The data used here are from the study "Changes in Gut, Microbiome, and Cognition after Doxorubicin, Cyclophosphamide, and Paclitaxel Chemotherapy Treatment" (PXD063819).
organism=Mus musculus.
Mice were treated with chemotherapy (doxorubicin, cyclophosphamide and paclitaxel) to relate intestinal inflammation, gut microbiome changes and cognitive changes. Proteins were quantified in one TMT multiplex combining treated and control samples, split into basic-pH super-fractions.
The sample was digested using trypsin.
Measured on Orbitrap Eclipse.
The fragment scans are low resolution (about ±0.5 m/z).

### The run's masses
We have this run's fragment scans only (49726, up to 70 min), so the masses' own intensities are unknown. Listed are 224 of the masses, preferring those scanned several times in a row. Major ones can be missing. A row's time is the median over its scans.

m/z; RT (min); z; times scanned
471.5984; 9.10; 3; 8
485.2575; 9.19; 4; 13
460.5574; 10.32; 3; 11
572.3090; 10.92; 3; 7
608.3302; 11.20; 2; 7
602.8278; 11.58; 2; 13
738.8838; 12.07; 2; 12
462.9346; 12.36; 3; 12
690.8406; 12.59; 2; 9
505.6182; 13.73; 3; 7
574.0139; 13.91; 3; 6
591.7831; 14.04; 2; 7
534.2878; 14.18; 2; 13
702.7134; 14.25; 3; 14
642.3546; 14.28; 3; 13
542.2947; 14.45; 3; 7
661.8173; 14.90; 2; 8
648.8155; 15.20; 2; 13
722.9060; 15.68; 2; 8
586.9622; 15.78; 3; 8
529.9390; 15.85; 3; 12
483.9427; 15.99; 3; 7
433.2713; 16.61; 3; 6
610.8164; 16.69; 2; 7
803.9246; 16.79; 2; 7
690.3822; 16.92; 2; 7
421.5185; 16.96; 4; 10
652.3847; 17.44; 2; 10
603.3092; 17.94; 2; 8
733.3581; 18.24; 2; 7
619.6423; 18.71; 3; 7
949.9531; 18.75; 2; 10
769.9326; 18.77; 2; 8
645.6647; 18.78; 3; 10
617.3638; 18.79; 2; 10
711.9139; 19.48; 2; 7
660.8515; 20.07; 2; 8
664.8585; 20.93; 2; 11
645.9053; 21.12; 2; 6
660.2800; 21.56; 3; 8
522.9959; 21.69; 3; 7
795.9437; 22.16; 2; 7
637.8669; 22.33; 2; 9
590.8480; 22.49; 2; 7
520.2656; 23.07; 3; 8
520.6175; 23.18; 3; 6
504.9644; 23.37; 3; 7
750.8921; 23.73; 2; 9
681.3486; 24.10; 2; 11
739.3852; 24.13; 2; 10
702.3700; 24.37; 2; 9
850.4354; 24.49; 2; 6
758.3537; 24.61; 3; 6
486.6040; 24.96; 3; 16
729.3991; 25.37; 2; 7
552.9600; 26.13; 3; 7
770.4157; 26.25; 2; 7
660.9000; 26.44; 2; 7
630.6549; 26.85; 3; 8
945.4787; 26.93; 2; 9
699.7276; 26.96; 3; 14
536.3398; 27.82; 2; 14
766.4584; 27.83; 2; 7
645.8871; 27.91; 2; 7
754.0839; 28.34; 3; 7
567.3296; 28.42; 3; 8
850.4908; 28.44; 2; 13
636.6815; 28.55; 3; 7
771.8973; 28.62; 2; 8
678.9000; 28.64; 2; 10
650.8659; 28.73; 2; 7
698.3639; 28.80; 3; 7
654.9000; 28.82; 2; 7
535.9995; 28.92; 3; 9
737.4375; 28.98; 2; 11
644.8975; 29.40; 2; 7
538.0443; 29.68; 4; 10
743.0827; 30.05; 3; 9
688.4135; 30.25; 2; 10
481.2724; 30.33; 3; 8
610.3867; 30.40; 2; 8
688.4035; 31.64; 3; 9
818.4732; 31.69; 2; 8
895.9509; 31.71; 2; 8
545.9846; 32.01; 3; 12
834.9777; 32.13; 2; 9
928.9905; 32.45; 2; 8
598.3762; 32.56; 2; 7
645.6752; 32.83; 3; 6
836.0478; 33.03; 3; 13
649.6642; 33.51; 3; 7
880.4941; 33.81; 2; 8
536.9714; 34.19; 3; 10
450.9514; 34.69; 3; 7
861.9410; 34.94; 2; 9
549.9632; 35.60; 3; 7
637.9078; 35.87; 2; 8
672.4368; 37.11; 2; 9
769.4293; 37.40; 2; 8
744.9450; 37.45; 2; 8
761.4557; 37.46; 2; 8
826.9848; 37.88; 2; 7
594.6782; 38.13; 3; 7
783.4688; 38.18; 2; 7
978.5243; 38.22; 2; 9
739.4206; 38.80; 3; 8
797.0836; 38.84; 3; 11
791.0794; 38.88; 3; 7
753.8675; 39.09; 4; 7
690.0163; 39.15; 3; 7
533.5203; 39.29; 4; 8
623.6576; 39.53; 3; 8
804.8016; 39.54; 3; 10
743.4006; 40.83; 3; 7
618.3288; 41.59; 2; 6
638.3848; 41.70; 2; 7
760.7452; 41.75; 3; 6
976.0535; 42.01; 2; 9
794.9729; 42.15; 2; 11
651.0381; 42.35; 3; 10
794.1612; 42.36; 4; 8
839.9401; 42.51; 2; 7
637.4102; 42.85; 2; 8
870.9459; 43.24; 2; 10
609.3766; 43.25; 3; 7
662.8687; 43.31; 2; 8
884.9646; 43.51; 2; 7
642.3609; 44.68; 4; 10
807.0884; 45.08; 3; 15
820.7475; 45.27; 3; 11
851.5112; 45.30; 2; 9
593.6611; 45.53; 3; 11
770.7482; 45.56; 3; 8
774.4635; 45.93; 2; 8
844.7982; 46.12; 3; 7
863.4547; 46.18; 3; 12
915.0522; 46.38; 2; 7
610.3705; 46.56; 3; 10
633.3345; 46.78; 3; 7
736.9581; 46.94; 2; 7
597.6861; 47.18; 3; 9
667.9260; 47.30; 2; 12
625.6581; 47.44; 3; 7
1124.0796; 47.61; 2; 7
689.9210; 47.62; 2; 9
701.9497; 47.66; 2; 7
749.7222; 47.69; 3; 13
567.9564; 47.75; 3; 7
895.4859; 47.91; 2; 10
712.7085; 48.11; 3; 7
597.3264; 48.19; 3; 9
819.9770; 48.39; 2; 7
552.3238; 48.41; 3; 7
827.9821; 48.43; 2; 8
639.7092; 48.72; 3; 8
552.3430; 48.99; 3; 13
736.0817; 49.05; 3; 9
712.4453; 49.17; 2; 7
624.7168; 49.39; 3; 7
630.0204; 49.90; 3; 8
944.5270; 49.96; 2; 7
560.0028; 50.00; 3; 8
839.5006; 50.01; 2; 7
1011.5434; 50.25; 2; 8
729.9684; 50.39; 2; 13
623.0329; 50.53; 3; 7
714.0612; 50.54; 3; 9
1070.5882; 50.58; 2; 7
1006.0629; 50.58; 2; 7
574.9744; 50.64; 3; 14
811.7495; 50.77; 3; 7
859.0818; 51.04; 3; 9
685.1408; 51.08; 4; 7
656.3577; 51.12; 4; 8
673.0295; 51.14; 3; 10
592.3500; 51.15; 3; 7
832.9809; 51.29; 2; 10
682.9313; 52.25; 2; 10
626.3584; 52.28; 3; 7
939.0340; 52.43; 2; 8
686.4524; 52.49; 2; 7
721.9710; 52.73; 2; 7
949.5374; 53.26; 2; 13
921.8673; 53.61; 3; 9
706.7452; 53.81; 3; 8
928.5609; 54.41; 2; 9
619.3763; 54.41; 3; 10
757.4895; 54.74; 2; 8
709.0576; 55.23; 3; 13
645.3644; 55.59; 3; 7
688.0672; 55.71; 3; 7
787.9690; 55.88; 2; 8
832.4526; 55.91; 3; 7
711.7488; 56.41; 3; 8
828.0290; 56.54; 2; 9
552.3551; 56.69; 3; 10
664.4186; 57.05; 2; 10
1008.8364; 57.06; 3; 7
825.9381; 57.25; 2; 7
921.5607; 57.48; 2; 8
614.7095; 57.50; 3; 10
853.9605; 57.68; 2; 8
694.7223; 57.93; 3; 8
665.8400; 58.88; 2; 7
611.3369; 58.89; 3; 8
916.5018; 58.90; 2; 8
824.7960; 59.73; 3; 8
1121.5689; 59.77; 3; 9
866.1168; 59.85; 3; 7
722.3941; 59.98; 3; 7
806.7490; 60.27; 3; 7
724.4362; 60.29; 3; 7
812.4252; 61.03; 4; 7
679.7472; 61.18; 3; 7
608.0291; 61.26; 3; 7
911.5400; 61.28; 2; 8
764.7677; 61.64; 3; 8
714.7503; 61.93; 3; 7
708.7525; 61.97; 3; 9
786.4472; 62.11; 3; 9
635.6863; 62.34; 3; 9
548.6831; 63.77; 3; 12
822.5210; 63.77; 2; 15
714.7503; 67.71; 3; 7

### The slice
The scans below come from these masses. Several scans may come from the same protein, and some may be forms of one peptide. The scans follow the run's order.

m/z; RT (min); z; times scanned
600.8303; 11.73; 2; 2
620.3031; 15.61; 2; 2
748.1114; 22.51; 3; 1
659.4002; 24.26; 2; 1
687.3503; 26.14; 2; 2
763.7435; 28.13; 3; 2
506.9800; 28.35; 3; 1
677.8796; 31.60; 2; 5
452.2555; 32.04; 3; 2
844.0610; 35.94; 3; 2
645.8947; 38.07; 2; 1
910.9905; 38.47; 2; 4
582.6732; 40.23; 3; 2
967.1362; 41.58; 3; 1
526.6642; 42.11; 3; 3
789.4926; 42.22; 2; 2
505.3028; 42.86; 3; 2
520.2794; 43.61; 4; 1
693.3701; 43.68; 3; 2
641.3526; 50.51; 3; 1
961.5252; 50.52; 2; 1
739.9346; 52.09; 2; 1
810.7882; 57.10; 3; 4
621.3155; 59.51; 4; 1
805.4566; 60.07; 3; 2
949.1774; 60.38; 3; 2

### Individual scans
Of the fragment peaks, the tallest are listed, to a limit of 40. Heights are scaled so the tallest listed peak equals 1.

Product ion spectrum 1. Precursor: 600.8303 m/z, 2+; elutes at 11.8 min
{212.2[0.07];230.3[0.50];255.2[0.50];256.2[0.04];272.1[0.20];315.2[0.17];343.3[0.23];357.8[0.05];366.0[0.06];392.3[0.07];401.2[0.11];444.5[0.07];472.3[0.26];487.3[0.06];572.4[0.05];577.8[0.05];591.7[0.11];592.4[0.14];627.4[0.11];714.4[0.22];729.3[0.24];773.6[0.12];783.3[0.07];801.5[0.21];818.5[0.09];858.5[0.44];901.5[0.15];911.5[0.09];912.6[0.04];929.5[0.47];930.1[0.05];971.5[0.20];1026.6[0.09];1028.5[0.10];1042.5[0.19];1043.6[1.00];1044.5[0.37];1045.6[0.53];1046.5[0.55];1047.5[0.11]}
Suggested sequence: [TMT6plex]-LEQNSQPR (0.99)
Source protein: C-C motif chemokine 9 (Ccl9, P51670)
Peaks accounted for: 255.2: y2-NH3, 929.5: b6, 858.5: y7, 472.3: b2, 729.3: y6, 343.3: b1, 714.4: b4, 801.5: b5, 272.1: y2, 315.2: a1, 901.5: a6, 591.7: precursor-H2O++, 911.5: b6-H2O, 1026.6: b7, 783.3: b5-H2O, 487.3: y4, 572.4: a3

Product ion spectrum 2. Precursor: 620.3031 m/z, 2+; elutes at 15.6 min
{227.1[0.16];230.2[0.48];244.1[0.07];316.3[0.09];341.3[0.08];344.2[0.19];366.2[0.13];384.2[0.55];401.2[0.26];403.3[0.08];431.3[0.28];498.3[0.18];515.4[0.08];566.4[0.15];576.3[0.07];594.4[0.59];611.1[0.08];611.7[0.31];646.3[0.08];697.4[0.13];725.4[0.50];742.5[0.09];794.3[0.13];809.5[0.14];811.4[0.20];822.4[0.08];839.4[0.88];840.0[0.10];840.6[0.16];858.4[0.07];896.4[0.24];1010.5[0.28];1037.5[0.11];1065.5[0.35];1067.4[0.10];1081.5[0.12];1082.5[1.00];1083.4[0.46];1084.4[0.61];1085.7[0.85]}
Suggested sequence: [TMT6plex]-NSYMNPER (0.99)
Source protein: Neprilysin (Mme, Q61391)
Peaks accounted for: 839.4: b5, 594.4: b3, 384.2: y3-NH3, 725.4: b4, 1065.5: b7, 611.7: precursor-H2O++, 431.3: b2, 401.2: y3, 896.4: y7, 811.4: a5, 344.2: b1, 498.3: y4-NH3, 566.4: a3, 809.5: y6, 697.4: a4, 1037.5: a7, 316.3: a1, 403.3: a2, 515.4: y4, 646.3: y5, 822.4: b5-NH3, 576.3: b3-H2O

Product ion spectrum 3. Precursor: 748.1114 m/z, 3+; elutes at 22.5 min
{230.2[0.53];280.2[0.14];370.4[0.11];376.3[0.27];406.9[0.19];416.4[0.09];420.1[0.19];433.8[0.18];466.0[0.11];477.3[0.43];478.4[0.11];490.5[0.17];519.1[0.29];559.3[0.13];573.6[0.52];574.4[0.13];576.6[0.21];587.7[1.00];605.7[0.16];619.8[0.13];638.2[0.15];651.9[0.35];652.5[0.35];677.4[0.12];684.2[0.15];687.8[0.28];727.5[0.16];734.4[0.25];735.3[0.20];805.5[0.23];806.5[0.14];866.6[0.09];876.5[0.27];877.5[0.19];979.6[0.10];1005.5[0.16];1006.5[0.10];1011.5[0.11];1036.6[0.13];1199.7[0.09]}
Suggested sequence: [TMT6plex]-K[TMT6plex]PM[Oxidation]VLGHEAAGTVTK[TMT6plex] (0.99)
Source protein: Sorbitol dehydrogenase (Sord, Q64442)
Peaks accounted for: 477.3: y2, 376.3: y1, 876.5: y7, 734.4: y5, 805.5: y6, 877.5: y7 isotope, 1005.5: y8, 806.5: y6 isotope, 619.8: b7++, 559.3: y3-NH3 or a1, 677.4: y4, 466.0: b4++, 478.4: y2 isotope, 1006.5: y8 isotope, 416.4: b3++, 1199.7: y10

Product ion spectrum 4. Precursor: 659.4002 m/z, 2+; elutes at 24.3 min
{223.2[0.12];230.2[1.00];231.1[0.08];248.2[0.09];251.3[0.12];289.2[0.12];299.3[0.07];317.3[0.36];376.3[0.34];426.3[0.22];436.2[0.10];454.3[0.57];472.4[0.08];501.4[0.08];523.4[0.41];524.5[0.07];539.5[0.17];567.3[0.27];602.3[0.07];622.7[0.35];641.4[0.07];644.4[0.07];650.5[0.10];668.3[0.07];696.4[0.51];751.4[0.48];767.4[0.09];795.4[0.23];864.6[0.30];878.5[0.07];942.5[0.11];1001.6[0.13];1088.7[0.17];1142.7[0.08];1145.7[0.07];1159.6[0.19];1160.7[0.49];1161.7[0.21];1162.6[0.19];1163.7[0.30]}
Suggested sequence: [TMT6plex]-SHIEVFK[TMT6plex] (0.99)
Source protein: Alpha-N-acetylgalactosaminidase (Naga, Q9QWR8)
Peaks accounted for: 454.3: b2, 696.4: b4, 751.4: y4, 523.4: y2, 317.3: b1, 376.3: y1, 864.6: y5, 567.3: b3, 795.4: b5, 426.3: a2, 539.5: a3, 1001.6: y6, 289.2: a1, 942.5: b6, 650.5: precursor-H2O++, 436.2: b2-H2O, 767.4: a5, 501.4: y6++, 524.5: y2 isotope, 668.3: a4

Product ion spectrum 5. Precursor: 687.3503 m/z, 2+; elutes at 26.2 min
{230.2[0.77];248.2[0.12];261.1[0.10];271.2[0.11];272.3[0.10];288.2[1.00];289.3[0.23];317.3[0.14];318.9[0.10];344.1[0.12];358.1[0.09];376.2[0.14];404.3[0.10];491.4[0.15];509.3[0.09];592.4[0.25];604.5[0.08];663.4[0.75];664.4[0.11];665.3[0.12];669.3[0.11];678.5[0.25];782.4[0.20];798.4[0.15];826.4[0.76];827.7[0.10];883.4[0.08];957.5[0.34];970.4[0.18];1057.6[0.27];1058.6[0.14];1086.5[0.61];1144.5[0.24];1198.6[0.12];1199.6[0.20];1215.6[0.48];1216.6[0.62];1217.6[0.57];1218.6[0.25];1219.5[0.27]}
Suggested sequence: [TMT6plex]-SSSTAYMELR (0.99)
Source protein: a variant or close relative of Ig-like domain-containing protein (Q9DCD9)
Peaks accounted for: 288.2: y2, 826.4: b6, 663.4: b5, 1086.5: b8, 957.5: b7, 1057.6: y9, 678.5: precursor-H2O++, 592.4: b4, 1199.6: b9, 782.4: y6, 970.4: y8, 491.4: b3, 798.4: a6, 1058.6: y9 isotope, 317.3: b1, 376.2: a2, 271.2: y2-NH3, 664.4: b5 isotope, 404.3: b2, 883.4: y7

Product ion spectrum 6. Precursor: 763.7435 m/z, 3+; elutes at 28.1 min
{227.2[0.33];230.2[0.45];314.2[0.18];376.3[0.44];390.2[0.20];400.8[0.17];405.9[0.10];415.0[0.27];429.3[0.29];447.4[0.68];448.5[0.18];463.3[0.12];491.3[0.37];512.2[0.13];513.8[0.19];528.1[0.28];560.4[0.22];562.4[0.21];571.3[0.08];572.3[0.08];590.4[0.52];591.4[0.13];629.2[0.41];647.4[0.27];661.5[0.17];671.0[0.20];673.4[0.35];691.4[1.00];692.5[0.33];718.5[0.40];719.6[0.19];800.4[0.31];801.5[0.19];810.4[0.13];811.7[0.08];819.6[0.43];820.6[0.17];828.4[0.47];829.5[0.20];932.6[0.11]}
Suggested sequence: [TMT6plex]-C[Carbamidomethyl]TVTHPESDTLTGTIAK[TMT6plex] (0.99)
Source protein: Ig-like domain-containing protein (Q9DCD9)
Peaks accounted for: 691.4: b4, 447.4: y2, 590.4: b3, 828.4: b5, 376.3: y1, 819.6: y6, 629.2: b9++, 718.5: y5, 491.3: b2, 673.4: b4-H2O, 692.5: b4 isotope, 429.3: y2-H2O, 415.0: b5++, 560.4: y3, 562.4: a3 or b8-H2O++, 829.5: b5 isotope, 390.2: b1, 719.6: y5 isotope, 448.5: y2 isotope, 820.6: y6 isotope, 661.5: y4, 591.4: b3 isotope, 810.4: b5-H2O, 463.3: a2 or b6++, 932.6: y7, 572.3: b3-H2O, 571.3: b8++

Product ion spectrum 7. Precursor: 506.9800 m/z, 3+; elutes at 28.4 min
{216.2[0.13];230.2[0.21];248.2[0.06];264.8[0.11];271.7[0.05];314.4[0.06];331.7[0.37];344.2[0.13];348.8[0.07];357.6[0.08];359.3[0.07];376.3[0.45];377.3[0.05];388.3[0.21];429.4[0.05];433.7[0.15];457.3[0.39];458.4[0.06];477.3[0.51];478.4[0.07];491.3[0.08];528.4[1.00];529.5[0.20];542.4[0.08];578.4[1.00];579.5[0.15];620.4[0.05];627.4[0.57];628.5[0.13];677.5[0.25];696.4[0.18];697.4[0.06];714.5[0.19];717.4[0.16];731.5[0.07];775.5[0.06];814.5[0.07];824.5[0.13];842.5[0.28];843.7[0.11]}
Suggested sequence: [TMT6plex]-NLAVSQVTTK[TMT6plex] (0.99)
Source protein: Beta-1,4 N-acetylgalactosaminyltransferase 1 (B4galnt1, Q09200)
Peaks accounted for: 578.4: y3, 528.4: b3, 627.4: b4, 477.3: y2, 376.3: y1, 457.3: b2, 842.5: b6, 677.5: y4, 529.5: b3 isotope, 714.5: b5, 696.4: b5-H2O, 579.5: y3 isotope, 628.5: b4 isotope, 824.5: b6-H2O, 344.2: b1, 843.7: b6 isotope, 264.8: b3++, 359.3: y1-NH3, 348.8: b5-H2O++, 478.4: y2 isotope, 458.4: b2 isotope, 429.4: a2, 377.3: y1 isotope

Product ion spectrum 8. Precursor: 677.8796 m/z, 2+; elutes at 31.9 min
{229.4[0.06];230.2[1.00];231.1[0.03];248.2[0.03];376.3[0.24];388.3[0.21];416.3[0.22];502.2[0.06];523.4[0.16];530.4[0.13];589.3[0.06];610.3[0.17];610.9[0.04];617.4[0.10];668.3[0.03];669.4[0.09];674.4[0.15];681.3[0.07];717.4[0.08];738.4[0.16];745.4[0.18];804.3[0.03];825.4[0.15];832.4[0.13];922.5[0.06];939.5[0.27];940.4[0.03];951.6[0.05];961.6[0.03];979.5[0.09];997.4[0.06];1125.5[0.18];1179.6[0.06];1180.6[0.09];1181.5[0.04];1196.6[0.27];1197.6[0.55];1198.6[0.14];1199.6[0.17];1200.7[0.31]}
Suggested sequence: [TMT6plex]-WNSGASFK[TMT6plex] (0.99)
Source protein: Ig-like domain-containing protein (Q9DCD9)
Peaks accounted for: 939.5: y7, 376.3: y1, 416.3: b1, 388.3: a1, 745.4: b5, 610.3: y3, 738.4: y5, 523.4: y2, 825.4: y6, 674.4: b4, 832.4: b6, 530.4: b2, 617.4: b3, 979.5: b7, 717.4: a5, 681.3: y4, 502.2: a2, 922.5: y7-NH3, 589.3: a3, 951.6: a7, 940.4: y7 isotope, 961.6: b7-H2O

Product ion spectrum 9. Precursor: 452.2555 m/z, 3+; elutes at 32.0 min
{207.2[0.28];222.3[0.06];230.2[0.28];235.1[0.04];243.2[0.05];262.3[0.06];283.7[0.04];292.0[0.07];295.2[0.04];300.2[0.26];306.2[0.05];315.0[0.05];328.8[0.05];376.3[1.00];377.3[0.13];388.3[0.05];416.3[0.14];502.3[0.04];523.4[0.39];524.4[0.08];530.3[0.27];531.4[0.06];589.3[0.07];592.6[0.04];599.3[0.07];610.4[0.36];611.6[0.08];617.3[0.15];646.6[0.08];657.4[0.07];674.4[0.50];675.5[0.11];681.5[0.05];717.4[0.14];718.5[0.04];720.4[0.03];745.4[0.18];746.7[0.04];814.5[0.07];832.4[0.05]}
Same neutral mass as scan 8, at another charge and at about the same time. Shared peaks include that scan's b3, b4, b5, b6, y1, y2, y3 and y4.
Suggested sequence: [TMT6plex]-WNSGASFK[TMT6plex] (0.99)
Source protein: Ig-like domain-containing protein (Q9DCD9)
Peaks accounted for: 376.3: y1, 674.4: b4, 523.4: y2, 610.4: y3, 530.3: b2, 745.4: b5, 617.3: b3, 717.4: a5, 416.3: b1, 377.3: y1 isotope, 675.5: b4 isotope, 611.6: y3 isotope, 524.4: y2 isotope, 814.5: b6-H2O, 599.3: b3-H2O, 657.4: b4-NH3, 589.3: a3, 262.3: y2++, 531.4: b2 isotope, 681.5: y4, 328.8: b4-H2O++, 388.3: a1, 832.4: b6, 502.3: a2

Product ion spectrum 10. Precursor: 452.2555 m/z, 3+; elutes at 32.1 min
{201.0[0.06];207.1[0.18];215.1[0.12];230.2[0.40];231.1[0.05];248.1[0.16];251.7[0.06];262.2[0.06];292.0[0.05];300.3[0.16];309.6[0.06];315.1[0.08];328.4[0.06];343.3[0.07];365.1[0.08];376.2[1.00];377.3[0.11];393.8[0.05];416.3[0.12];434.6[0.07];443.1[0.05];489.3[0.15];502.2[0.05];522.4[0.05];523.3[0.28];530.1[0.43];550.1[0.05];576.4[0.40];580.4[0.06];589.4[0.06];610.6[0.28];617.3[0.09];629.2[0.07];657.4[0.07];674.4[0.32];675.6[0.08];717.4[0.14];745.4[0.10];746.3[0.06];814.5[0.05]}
Same precursor as scan 9 and at about the same time. The peaks in common include that scan's b1, b3, b4, b5, y1, y2 and y2++.
Suggested sequence: [TMT6plex]-WNSGASFK[TMT6plex] (0.99)
Source protein: Ig-like domain-containing protein (Q9DCD9)
Peaks accounted for: 376.2: y1, 674.4: b4, 523.3: y2, 717.4: a5, 416.3: b1, 377.3: y1 isotope, 745.4: b5, 617.3: b3, 746.3: b5 isotope, 262.2: y2++, 502.2: a2, 814.5: b6-H2O

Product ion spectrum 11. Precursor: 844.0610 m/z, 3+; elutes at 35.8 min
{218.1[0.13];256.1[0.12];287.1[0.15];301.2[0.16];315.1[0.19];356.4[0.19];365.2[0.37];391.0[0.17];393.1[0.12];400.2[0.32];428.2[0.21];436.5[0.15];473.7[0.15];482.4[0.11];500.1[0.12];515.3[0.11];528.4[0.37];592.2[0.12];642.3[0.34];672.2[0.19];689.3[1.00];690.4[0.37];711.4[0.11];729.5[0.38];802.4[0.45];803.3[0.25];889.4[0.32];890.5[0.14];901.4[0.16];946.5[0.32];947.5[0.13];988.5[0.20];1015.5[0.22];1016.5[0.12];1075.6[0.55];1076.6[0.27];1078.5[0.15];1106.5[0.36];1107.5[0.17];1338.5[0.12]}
Suggested sequence: [TMT6plex]-AVQNSC[Carbamidomethyl]GC[Carbamidomethyl]YSVSSVLPGC[Carbamidomethyl]AER (0.99)
Source protein: Ig-like domain-containing protein (Q9DCD9)
Peaks accounted for: 689.3: y6, 1075.6: y10, 802.4: y7, 729.5: b5, 528.4: b3, 365.2: b5++, 690.4: y6 isotope, 1106.5: b8, 642.3: b4, 400.2: b2, 889.4: b6, 946.5: b7, 1076.6: y10 isotope, 803.3: y7 isotope, 988.5: y9, 672.2: y6-NH3, 1107.5: b8 isotope, 301.2: b1, 901.4: y8, 287.1: y2-NH3, 473.7: b7++, 1078.5: b18++ or a8, 890.5: b6 isotope, 947.5: b7 isotope, 592.2: y5, 1338.5: b10-H2O, 711.4: b5-H2O

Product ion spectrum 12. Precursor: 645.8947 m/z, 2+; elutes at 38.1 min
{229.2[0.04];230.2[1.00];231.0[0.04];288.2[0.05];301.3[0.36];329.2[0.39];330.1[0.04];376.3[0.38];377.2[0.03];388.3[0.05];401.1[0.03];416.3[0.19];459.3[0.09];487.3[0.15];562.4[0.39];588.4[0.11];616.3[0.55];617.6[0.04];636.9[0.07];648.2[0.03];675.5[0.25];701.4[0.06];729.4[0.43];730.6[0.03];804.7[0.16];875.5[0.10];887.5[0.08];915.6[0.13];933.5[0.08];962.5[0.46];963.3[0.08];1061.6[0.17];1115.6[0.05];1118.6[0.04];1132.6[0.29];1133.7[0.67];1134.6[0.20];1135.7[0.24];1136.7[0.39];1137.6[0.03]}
Suggested sequence: [TMT6plex]-VSAEIWK[TMT6plex] (0.50); [TMT6plex]-VSAELWK[TMT6plex] (0.50)
Mass alone cannot separate the I and L versions.
Source protein: Ig-like domain-containing protein (Q9DCD9)
Peaks accounted for, taking the likeliest candidate: 616.3: b4, 962.5: y6, 729.4: b5, 562.4: y2, 329.2: b1, 376.3: y1, 301.3: a1, 675.5: y3, 416.3: b2, 804.7: y4, 487.3: b3, 915.6: b6, 588.4: a4, 875.5: y5, 459.3: a3, 887.5: a6, 636.9: precursor-H2O++, 701.4: a5, 388.3: a2, 730.6: b5 isotope, 377.2: y1 isotope

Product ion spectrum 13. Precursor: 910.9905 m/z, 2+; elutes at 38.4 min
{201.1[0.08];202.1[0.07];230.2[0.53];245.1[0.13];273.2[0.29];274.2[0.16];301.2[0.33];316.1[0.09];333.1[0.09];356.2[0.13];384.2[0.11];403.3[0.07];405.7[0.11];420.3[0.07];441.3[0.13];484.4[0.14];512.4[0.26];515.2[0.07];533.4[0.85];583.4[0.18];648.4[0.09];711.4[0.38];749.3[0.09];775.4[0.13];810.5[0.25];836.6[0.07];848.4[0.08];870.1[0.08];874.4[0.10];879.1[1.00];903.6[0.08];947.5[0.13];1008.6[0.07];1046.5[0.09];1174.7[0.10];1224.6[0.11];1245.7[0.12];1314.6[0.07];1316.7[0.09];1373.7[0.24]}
Suggested sequence: [TMT6plex]-AM[Oxidation]GAAQVVVTDLSASR (0.99)
Source protein: Sorbitol dehydrogenase (Sord, Q64442)
Peaks accounted for: 533.4: y5, 301.2: b1, 273.2: a1, 1373.7: y14, 947.5: y9, 245.1: y2-NH3, 775.4: b6, 1245.7: y12, 874.4: b7, 1174.7: y11, 648.4: y6, 316.1: y3-NH3, 749.3: y7, 1316.7: y13, 333.1: y3, 1046.5: y10, 848.4: y8, 515.2: y5-H2O, 403.3: y4-NH3

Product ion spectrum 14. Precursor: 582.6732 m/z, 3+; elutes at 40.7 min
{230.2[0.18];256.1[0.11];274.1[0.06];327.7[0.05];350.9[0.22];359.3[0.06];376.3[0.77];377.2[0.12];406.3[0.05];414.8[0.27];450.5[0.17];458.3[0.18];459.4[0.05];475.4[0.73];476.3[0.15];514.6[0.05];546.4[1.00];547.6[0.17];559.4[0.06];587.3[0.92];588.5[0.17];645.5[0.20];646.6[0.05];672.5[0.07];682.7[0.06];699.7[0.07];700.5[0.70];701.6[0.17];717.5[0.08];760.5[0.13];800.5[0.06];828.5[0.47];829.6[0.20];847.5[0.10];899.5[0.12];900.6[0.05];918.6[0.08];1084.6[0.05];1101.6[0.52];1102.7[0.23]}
Suggested sequence: [TMT6plex]-LDELQASDVAVK[TMT6plex] (0.99)
Source protein: Nucleoprotein TPR (Tpr, F6ZDS4)
Peaks accounted for: 546.4: y3, 587.3: b3, 376.3: y1, 475.4: y2, 700.5: b4, 1101.6: b8, 828.5: b5, 414.8: b5++, 1102.7: b8 isotope, 350.9: b4++, 829.6: b5 isotope, 645.5: y4, 458.3: b2, 701.6: b4 isotope, 450.5: b6++, 588.5: b3 isotope, 547.6: y3 isotope, 476.3: y2 isotope, 760.5: y5, 377.2: y1 isotope, 899.5: b6, 847.5: y6, 918.6: y7, 672.5: a4, 800.5: a5, 359.3: y1-NH3, 559.4: a3, 1084.6: b8-NH3, 646.6: y4 isotope, 459.4: b2 isotope

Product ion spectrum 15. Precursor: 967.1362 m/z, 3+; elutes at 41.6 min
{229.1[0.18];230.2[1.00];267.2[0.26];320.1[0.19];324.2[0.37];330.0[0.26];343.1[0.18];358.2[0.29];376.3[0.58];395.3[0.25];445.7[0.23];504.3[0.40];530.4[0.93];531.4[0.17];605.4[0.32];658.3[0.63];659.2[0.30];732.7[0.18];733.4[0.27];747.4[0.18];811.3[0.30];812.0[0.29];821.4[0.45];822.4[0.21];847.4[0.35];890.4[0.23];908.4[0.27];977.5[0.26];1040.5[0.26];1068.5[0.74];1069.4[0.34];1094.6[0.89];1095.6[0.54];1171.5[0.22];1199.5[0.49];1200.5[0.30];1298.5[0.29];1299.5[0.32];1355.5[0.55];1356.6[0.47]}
Suggested sequence: [TMT6plex]-QGDQYSC[Carbamidomethyl]MVGHEALPMNFTQK[TMT6plex] (0.99)
Source protein: Ig-like domain-containing protein (Q9DCD9)
Peaks accounted for: 530.4: b3, 1094.6: y7, 1068.5: b7, 658.3: b4, 376.3: y1, 1355.5: b10, 1095.6: y7 isotope, 1199.5: b8, 1356.6: b10 isotope, 821.4: b5, 504.3: y2, 1069.4: b7 isotope, 605.4: y3, 811.3: b12++, 659.2: b4 isotope, 1200.5: b8 isotope, 1298.5: b9, 358.2: b1, 908.4: b6, 1040.5: a7 or y16++, 330.0: b4++, 890.4: b6-H2O, 1171.5: a8, 822.4: b5 isotope, 531.4: b3 isotope

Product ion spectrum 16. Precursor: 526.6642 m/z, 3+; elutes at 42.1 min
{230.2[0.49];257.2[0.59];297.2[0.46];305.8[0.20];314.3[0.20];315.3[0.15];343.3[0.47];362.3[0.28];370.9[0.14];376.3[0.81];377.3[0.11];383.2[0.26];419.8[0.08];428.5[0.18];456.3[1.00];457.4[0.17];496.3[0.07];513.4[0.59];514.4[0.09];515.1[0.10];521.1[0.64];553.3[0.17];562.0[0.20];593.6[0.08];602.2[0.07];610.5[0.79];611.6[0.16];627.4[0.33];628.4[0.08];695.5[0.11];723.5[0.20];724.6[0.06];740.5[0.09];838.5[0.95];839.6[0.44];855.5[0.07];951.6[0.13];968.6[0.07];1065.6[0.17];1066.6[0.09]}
Suggested sequence: [TMT6plex]-LLPGLDLNHK[TMT6plex] (0.99)
Source protein: Neprilysin (Mme, Q61391)
Peaks accounted for: 456.3: b2, 838.5: b6, 376.3: y1, 610.5: b4, 257.2: y2++, 513.4: y2 or y7++, 343.3: b1, 839.6: b6 isotope, 627.4: y3, 362.3: b5++, 562.0: y8++, 314.3: y3++, 723.5: b5, 428.5: y5++, 1065.6: b8, 457.4: b2 isotope, 553.3: b3, 611.6: b4 isotope, 370.9: y4++, 951.6: b7, 377.3: y1 isotope, 740.5: y4, 1066.6: b8 isotope, 628.4: y3 isotope, 602.2: b9++, 855.5: y5, 968.6: y6, 496.3: y2-NH3, 724.6: b5 isotope

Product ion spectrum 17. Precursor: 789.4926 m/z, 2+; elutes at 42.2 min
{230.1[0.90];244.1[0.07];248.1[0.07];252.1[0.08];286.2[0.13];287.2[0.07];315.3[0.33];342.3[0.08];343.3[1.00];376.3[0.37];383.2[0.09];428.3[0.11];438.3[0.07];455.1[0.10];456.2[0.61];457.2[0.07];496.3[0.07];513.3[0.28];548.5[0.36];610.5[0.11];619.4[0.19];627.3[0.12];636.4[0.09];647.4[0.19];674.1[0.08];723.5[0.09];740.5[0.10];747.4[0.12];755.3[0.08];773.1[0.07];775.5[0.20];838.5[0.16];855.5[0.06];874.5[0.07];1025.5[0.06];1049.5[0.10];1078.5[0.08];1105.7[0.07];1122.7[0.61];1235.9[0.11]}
The same neutral mass as scan 16, in a different charge state and at about the same time. The peaks in common include that scan's b2, b4, b5, b6, y1, y3, y4 and y5.
Suggested sequence: [TMT6plex]-LLPGLDLNHK[TMT6plex] (0.99)
Source protein: Neprilysin (Mme, Q61391)
Peaks accounted for: 343.3: b1, 1122.7: y8, 456.2: b2, 376.3: y1, 315.3: a1, 513.3: y2, 838.5: b6, 627.3: y3, 610.5: b4, 428.3: a2 or y5++, 740.5: y4, 723.5: b5, 457.2: b2 isotope, 1105.7: y8-NH3, 438.3: b2-H2O, 496.3: y2-NH3, 855.5: y5, 1025.5: y7

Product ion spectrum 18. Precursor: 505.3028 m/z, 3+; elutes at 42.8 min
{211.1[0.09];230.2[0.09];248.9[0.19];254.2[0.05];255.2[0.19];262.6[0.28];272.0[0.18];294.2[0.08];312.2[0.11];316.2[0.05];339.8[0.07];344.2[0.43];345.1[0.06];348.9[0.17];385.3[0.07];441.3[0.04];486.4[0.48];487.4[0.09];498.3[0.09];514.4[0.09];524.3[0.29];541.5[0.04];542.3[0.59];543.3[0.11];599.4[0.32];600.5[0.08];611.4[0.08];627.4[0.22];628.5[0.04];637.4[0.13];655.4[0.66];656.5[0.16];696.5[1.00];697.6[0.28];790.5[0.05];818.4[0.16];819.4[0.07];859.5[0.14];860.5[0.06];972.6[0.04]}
Suggested sequence: [TMT6plex]-NPTIYPLTLPR (0.99)
Source protein: Ig-like domain-containing protein (Q9DCD9)
Peaks accounted for: 696.5: y6, 655.4: b4, 542.3: b3, 486.4: y4, 344.2: b1, 599.4: y5, 524.3: b3-H2O, 697.6: y6 isotope, 627.4: a4, 255.2: y2-NH3, 348.9: y6++, 656.5: b4 isotope, 818.4: b5, 859.5: y7, 637.4: b4-H2O, 543.3: b3 isotope, 514.4: a3, 487.4: y4 isotope, 600.5: y5 isotope, 385.3: y3, 339.8: y6-H2O++, 819.4: b5 isotope, 860.5: y7 isotope, 316.2: a1, 254.2: y2-H2O, 441.3: b2, 972.6: y8

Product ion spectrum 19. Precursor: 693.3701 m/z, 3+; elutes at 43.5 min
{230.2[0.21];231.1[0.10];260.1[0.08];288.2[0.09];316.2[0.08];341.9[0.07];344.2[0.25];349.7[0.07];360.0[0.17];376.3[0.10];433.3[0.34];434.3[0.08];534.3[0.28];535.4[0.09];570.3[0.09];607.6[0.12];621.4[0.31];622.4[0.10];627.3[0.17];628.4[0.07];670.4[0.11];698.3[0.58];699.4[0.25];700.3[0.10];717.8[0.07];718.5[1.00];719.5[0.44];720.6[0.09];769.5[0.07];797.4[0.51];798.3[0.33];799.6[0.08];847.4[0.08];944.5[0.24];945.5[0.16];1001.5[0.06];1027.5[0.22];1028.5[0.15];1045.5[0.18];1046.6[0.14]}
Suggested sequence: [TMT6plex]-NPEGAVFTWEPSTGK[TMT6plex] (0.99)
Source protein: Ig-like domain-containing protein (Q9DCD9)
Peaks accounted for: 718.5: y5, 698.3: b5, 797.4: b6, 719.5: y5 isotope, 433.3: y2, 798.3: b6 isotope, 621.4: y4, 534.3: y3, 699.4: b5 isotope, 344.2: b1, 944.5: b7, 1027.5: b8-H2O, 1045.5: b8, 360.0: y5++, 627.3: b4, 945.5: b7 isotope, 1028.5: b8-H2O isotope, 1046.6: b8 isotope, 607.6: b9-H2O++, 670.4: a5, 622.4: y4 isotope, 376.3: y1, 535.4: y3 isotope, 570.3: b3, 847.4: y6, 316.2: a1, 434.3: y2 isotope, 769.5: a6, 349.7: b5++, 628.4: b4 isotope

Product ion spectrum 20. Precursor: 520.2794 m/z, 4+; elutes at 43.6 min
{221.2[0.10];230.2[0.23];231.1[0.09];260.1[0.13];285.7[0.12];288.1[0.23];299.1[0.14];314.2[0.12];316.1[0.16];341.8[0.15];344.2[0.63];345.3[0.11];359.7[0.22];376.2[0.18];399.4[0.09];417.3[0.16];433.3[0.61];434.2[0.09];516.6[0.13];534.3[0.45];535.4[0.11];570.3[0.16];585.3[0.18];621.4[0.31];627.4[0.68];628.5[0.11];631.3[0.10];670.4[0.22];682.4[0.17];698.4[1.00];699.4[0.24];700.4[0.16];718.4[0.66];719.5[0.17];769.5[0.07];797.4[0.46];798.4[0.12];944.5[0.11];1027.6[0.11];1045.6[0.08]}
The same neutral mass as scan 19, in a different charge state and at about the same time. Shared peaks include that scan's b7, b8, y1, y2, y3, y4, y5 and y5++.
Suggested sequence: [TMT6plex]-NPEGAVFTWEPSTGK[TMT6plex] (0.99)
Source protein: Ig-like domain-containing protein (Q9DCD9)
Peaks accounted for: 698.4: b5, 627.4: b4, 718.4: y5, 344.2: b1, 433.3: y2, 797.4: b6, 534.3: y3, 621.4: y4, 699.4: b5 isotope, 670.4: a5, 359.7: y5++, 376.2: y1, 719.5: y5 isotope, 570.3: b3, 798.4: b6 isotope, 314.2: b4++, 628.5: b4 isotope, 535.4: y3 isotope, 1027.6: b8-H2O, 944.5: b7, 221.2: b2++, 434.2: y2 isotope, 399.4: b6++, 1045.6: b8, 769.5: a6

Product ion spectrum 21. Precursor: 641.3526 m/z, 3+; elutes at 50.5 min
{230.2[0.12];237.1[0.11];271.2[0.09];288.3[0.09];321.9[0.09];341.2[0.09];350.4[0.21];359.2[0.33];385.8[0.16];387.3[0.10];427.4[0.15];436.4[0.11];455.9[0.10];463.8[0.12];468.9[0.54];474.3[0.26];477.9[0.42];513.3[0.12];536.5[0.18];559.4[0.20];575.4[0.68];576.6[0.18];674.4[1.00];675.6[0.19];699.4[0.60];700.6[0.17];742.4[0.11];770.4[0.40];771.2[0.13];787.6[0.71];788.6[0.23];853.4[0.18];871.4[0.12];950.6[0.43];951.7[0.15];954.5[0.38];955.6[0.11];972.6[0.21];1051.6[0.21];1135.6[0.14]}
Suggested sequence: [TMT6plex]-EPGEGATTYLVTSVLR (0.99)
Source protein: Ig-like domain-containing protein (Q9DCD9)
Peaks accounted for: 674.4: y6, 787.6: y7, 575.4: y5, 699.4: b5, 950.6: y8, 477.9: b8-H2O++, 770.4: b6, 954.5: b8-H2O, 359.2: b1, 474.3: y4, 788.6: y7 isotope, 972.6: b8, 1051.6: y9, 350.4: b5++, 559.4: b9-H2O++, 675.6: y6 isotope, 853.4: b7-H2O, 576.6: y5 isotope, 700.6: b5 isotope, 951.7: y8 isotope, 1135.6: b9, 771.2: b6 isotope, 871.4: b7, 513.3: b3, 436.4: b7++, 955.6: b8-H2O isotope, 387.3: y3, 321.9: b4++, 271.2: y2-NH3, 288.3: y2

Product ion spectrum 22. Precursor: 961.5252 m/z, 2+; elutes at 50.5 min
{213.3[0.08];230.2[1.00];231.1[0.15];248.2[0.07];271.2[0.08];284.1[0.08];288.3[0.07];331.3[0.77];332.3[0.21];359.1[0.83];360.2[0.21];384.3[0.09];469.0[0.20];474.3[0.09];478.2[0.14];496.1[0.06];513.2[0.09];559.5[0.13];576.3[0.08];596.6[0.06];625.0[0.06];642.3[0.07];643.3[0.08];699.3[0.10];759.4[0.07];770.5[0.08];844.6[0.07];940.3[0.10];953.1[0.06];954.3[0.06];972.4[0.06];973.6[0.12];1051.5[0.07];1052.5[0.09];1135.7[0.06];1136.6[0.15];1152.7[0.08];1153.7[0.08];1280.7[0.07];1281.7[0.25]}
Same neutral mass as scan 21, in a different charge state and at about the same time. Recurring here: scan 21's b1, b3, b5, b8, y2, y4 and y9.
Suggested sequence: [TMT6plex]-EPGEGATTYLVTSVLR (0.99)
Source protein: Ig-like domain-containing protein (Q9DCD9)
Peaks accounted for: 359.1: b1, 331.3: a1, 360.2: b1 isotope, 699.3: b5, 513.2: b3, 474.3: y4, 271.2: y2-NH3, 1152.7: y10, 288.3: y2, 1051.5: y9, 1280.7: y12, 642.3: b4, 954.3: b8-H2O, 972.4: b8

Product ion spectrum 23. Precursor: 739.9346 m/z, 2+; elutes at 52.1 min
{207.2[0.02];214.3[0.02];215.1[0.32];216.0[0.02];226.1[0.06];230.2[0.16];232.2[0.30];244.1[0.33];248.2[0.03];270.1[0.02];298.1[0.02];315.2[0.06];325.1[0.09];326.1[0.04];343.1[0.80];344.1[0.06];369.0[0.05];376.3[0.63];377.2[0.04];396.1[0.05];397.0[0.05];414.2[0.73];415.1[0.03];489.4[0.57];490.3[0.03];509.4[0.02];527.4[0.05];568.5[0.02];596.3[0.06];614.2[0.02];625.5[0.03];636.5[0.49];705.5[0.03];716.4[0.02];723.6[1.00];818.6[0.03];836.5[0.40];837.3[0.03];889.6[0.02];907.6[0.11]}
Suggested sequence: [TMT6plex]-LGNELM[Oxidation]SLK[TMT6plex] (0.95)
Source protein: Cilia- and flagella-associated protein 58 (Cfap58, B2RW38)
Peaks accounted for: 723.6: y4, 343.1: b1, 376.3: y1, 489.4: y2, 836.5: y5, 315.2: a1, 377.2: y1 isotope, 705.5: y4-H2O, 818.6: y5-H2O, 837.3: y5 isotope, 490.3: y2 isotope

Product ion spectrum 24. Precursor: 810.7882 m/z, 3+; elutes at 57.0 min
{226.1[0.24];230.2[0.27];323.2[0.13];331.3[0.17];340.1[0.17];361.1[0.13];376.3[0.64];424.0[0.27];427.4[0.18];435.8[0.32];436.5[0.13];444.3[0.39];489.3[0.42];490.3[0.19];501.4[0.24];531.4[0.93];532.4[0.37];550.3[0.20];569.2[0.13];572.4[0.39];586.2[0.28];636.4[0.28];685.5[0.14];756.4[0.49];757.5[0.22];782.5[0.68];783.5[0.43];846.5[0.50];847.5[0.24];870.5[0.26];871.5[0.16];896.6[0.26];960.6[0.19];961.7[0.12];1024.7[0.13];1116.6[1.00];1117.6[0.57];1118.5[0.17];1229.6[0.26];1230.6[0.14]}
Suggested sequence: [TMT6plex]-TISPQNMDILQNPLM[Oxidation]IK[TMT6plex] (0.99)
Source protein: Alpha-N-acetylgalactosaminidase (Naga, Q9QWR8)
Peaks accounted for: 1116.6: b8, 531.4: b3, 376.3: y1, 1117.6: b8 isotope, 846.5: y5, 756.4: b5, 489.3: y2, 444.3: b2, 532.4: b3 isotope, 435.8: b6++, 636.4: y3, 424.0: y5++, 1229.6: b9, 870.5: b6, 501.4: b7++, 847.5: y5 isotope, 757.5: b5 isotope, 960.6: y6, 490.3: y2 isotope, 331.3: b1, 871.5: b6 isotope, 1230.6: b9 isotope, 961.7: y6 isotope

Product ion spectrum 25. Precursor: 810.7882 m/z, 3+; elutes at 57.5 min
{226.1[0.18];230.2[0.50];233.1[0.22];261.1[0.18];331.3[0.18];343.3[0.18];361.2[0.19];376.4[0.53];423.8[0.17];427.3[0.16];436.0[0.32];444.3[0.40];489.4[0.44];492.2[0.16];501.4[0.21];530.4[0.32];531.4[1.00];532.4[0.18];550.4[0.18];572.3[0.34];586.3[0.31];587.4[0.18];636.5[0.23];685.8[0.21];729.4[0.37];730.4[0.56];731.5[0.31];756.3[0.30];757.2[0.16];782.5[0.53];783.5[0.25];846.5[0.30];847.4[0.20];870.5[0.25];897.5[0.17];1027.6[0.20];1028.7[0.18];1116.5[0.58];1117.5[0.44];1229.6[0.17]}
The same precursor as scan 24 and at about the same time. Shared peaks include that scan's b7++, b8, b9, y1, y2, y3, y5 and y5++.
Suggested sequence: [TMT6plex]-TISPQNMDILQNPLM[Oxidation]IK[TMT6plex] (0.99)
Source protein: Alpha-N-acetylgalactosaminidase (Naga, Q9QWR8)
Peaks accounted for: 531.4: b3, 1116.5: b8, 376.4: y1, 1117.5: b8 isotope, 489.4: y2, 444.3: b2, 846.5: y5, 756.3: b5, 870.5: b6, 636.5: y3, 501.4: b7++, 847.4: y5 isotope, 532.4: b3 isotope, 331.3: b1, 1229.6: b9, 423.8: y5++, 757.2: b5 isotope

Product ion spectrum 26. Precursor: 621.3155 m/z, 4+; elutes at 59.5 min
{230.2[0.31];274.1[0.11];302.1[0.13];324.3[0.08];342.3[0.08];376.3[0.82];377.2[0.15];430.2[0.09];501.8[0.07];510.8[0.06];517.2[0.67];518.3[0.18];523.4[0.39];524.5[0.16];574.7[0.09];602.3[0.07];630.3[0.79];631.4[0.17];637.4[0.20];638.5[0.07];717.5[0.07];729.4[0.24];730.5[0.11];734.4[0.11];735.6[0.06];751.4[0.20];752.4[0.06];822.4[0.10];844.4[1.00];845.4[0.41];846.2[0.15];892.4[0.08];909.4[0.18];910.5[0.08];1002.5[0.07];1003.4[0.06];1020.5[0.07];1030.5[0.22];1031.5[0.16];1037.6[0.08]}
Suggested sequence: [TMT6plex]-DGDLVDWWTQQSANNFK[TMT6plex] (0.99)
Source protein: Neprilysin (Mme, Q61391)
Peaks accounted for: 844.4: b6, 376.3: y1, 630.3: b4, 517.2: b3, 845.4: b6 isotope, 523.4: y2, 729.4: b5, 1030.5: b7, 637.4: y3, 751.4: y4, 518.3: b3 isotope, 909.4: y6, 631.4: b4 isotope, 1031.5: b7 isotope, 524.5: y2 isotope, 377.2: y1 isotope, 734.4: y4-NH3, 730.5: b5 isotope, 822.4: y5, 892.4: y6-NH3, 910.5: y6 isotope, 1037.6: y7, 1020.5: y7-NH3, 638.5: y3 isotope, 1002.5: a7, 602.3: a4, 735.6: y4-NH3 isotope, 752.4: y4 isotope

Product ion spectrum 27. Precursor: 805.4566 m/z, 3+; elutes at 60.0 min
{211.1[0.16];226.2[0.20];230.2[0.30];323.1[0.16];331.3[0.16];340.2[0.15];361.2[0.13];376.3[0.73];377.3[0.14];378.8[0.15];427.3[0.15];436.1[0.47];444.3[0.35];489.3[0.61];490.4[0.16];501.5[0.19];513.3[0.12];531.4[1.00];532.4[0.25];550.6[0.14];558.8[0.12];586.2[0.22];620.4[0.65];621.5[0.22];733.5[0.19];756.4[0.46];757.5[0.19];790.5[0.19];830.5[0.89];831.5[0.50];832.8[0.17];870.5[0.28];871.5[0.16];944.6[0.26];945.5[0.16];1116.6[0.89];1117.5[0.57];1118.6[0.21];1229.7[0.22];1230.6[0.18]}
Relative to scan 24, the neutral mass is about 15.99 Da lighter. Recurring here: scan 24's b2, b3, b5, b6, b8, b9, y1 and y2. Shifted by that mass: that scan's y3 to 620.4, y5 to 830.5, y6 to 944.6.
Suggested sequence: [TMT6plex]-TISPQNMDILQNPLMIK[TMT6plex] (0.99)
Source protein: Alpha-N-acetylgalactosaminidase (Naga, Q9QWR8)
Peaks accounted for: 531.4: b3, 830.5: y5, 1116.6: b8, 376.3: y1, 620.4: y3, 489.3: y2, 1117.5: b8 isotope, 831.5: y5 isotope, 756.4: b5, 444.3: b2, 870.5: b6, 944.6: y6, 532.4: b3 isotope, 1229.7: b9, 621.5: y3 isotope, 757.5: b5 isotope, 733.5: y4, 1230.6: b9 isotope, 945.5: y6 isotope, 331.3: b1, 490.4: y2 isotope, 871.5: b6 isotope, 378.8: b5++, 377.3: y1 isotope, 513.3: b3-H2O, 558.8: b8++

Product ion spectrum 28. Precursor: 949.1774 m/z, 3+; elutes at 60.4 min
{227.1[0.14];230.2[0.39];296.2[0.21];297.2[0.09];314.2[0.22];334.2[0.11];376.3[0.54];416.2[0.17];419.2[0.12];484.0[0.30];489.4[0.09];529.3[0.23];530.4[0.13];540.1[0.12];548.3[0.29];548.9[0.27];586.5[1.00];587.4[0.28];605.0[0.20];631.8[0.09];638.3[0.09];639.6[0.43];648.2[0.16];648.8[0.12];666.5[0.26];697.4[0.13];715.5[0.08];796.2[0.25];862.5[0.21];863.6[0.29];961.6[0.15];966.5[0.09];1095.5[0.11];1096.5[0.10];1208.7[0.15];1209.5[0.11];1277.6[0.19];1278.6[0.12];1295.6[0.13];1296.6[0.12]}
Suggested sequence: [TMT6plex]-WLHGNEELSPESYLVFEPLK[TMT6plex] (0.99)
Source protein: Ig-like domain-containing protein (Q9DCD9)
Peaks accounted for: 586.5: y3, 376.3: y1, 639.6: b9-H2O++, 484.0: b6++, 548.3: b7++, 587.4: y3 isotope, 529.3: b2, 862.5: y5, 605.0: b8++, 1277.6: b9-H2O, 416.2: b1, 961.6: y6, 1208.7: b8, 1295.6: b9, 648.8: b9++, 1296.6: b9 isotope, 419.2: b5++, 1095.5: b7, 1209.5: b8 isotope, 489.4: y2, 966.5: b6, 715.5: y4

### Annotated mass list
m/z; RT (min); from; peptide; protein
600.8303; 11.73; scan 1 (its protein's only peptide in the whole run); [TMT6plex]-LEQNSQPR; Ccl9 (rests on one peptide)
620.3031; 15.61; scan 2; [TMT6plex]-NSYMNPER; Mme
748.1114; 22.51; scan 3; [TMT6plex]-K[TMT6plex]PM[Oxidation]VLGHEAAGTVTK[TMT6plex]; Sord
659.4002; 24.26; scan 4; [TMT6plex]-SHIEVFK[TMT6plex]; Naga
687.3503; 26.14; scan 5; [TMT6plex]-SSSTAYMELR; a variant or close relative of Ig-like domain-containing protein (Q9DCD9)
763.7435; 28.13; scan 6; [TMT6plex]-C[Carbamidomethyl]TVTHPESDTLTGTIAK[TMT6plex]; Ig-like domain-containing protein (Q9DCD9)
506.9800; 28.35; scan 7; [TMT6plex]-NLAVSQVTTK[TMT6plex]; B4galnt1
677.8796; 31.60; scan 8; [TMT6plex]-WNSGASFK[TMT6plex]; Ig-like domain-containing protein (Q9DCD9)
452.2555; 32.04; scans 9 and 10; [TMT6plex]-WNSGASFK[TMT6plex]; Ig-like domain-containing protein (Q9DCD9)
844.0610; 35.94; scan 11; [TMT6plex]-AVQNSC[Carbamidomethyl]GC[Carbamidomethyl]YSVSSVLPGC[Carbamidomethyl]AER; Ig-like domain-containing protein (Q9DCD9)
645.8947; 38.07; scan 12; [TMT6plex]-VSAEIWK[TMT6plex] (I or L uncertain); Ig-like domain-containing protein (Q9DCD9)
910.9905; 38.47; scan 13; [TMT6plex]-AM[Oxidation]GAAQVVVTDLSASR; Sord
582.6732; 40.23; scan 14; [TMT6plex]-LDELQASDVAVK[TMT6plex]; Tpr
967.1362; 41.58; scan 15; [TMT6plex]-QGDQYSC[Carbamidomethyl]MVGHEALPMNFTQK[TMT6plex]; Ig-like domain-containing protein (Q9DCD9)
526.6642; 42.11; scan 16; [TMT6plex]-LLPGLDLNHK[TMT6plex]; Mme
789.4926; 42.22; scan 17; [TMT6plex]-LLPGLDLNHK[TMT6plex]; Mme
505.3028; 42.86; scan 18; [TMT6plex]-NPTIYPLTLPR; Ig-like domain-containing protein (Q9DCD9)
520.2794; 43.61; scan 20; [TMT6plex]-NPEGAVFTWEPSTGK[TMT6plex]; Ig-like domain-containing protein (Q9DCD9)
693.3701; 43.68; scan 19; [TMT6plex]-NPEGAVFTWEPSTGK[TMT6plex]; Ig-like domain-containing protein (Q9DCD9)
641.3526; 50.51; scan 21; [TMT6plex]-EPGEGATTYLVTSVLR; Ig-like domain-containing protein (Q9DCD9)
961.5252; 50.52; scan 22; [TMT6plex]-EPGEGATTYLVTSVLR; Ig-like domain-containing protein (Q9DCD9)
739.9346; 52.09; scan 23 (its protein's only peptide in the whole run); [TMT6plex]-LGNELM[Oxidation]SLK[TMT6plex]; Cfap58 (rests on one peptide)
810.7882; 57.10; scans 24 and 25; [TMT6plex]-TISPQNMDILQNPLM[Oxidation]IK[TMT6plex]; Naga
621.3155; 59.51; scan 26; [TMT6plex]-DGDLVDWWTQQSANNFK[TMT6plex]; Mme
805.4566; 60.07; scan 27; [TMT6plex]-TISPQNMDILQNPLMIK[TMT6plex]; Naga
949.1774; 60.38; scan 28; [TMT6plex]-WLHGNEELSPESYLVFEPLK[TMT6plex]; Ig-like domain-containing protein (Q9DCD9)

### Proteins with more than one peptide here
- Scans 2, 16, 17 and 26: 3 peptides of Neprilysin (Mme, Q61391). These scans cover residues 600-616, 674-683 and 738-745 of its 750 residues.
- Scans 3 and 13: 2 peptides of Sorbitol dehydrogenase (Sord, Q64442). These scans cover residues 64-78 and 194-209 of its 357 residues.
- Scans 4, 24, 25 and 27: 2 peptides of Alpha-N-acetylgalactosaminidase (Naga, Q9QWR8). These scans cover residues 288-304 and 322-328 of its 415 residues.
- Scans 5, 6, 8, 9, 10, 11, 12, 15, 18, 19, 20, 21, 22 and 28: 10 peptides of Ig-like domain-containing protein (Q9DCD9) or of its close relatives.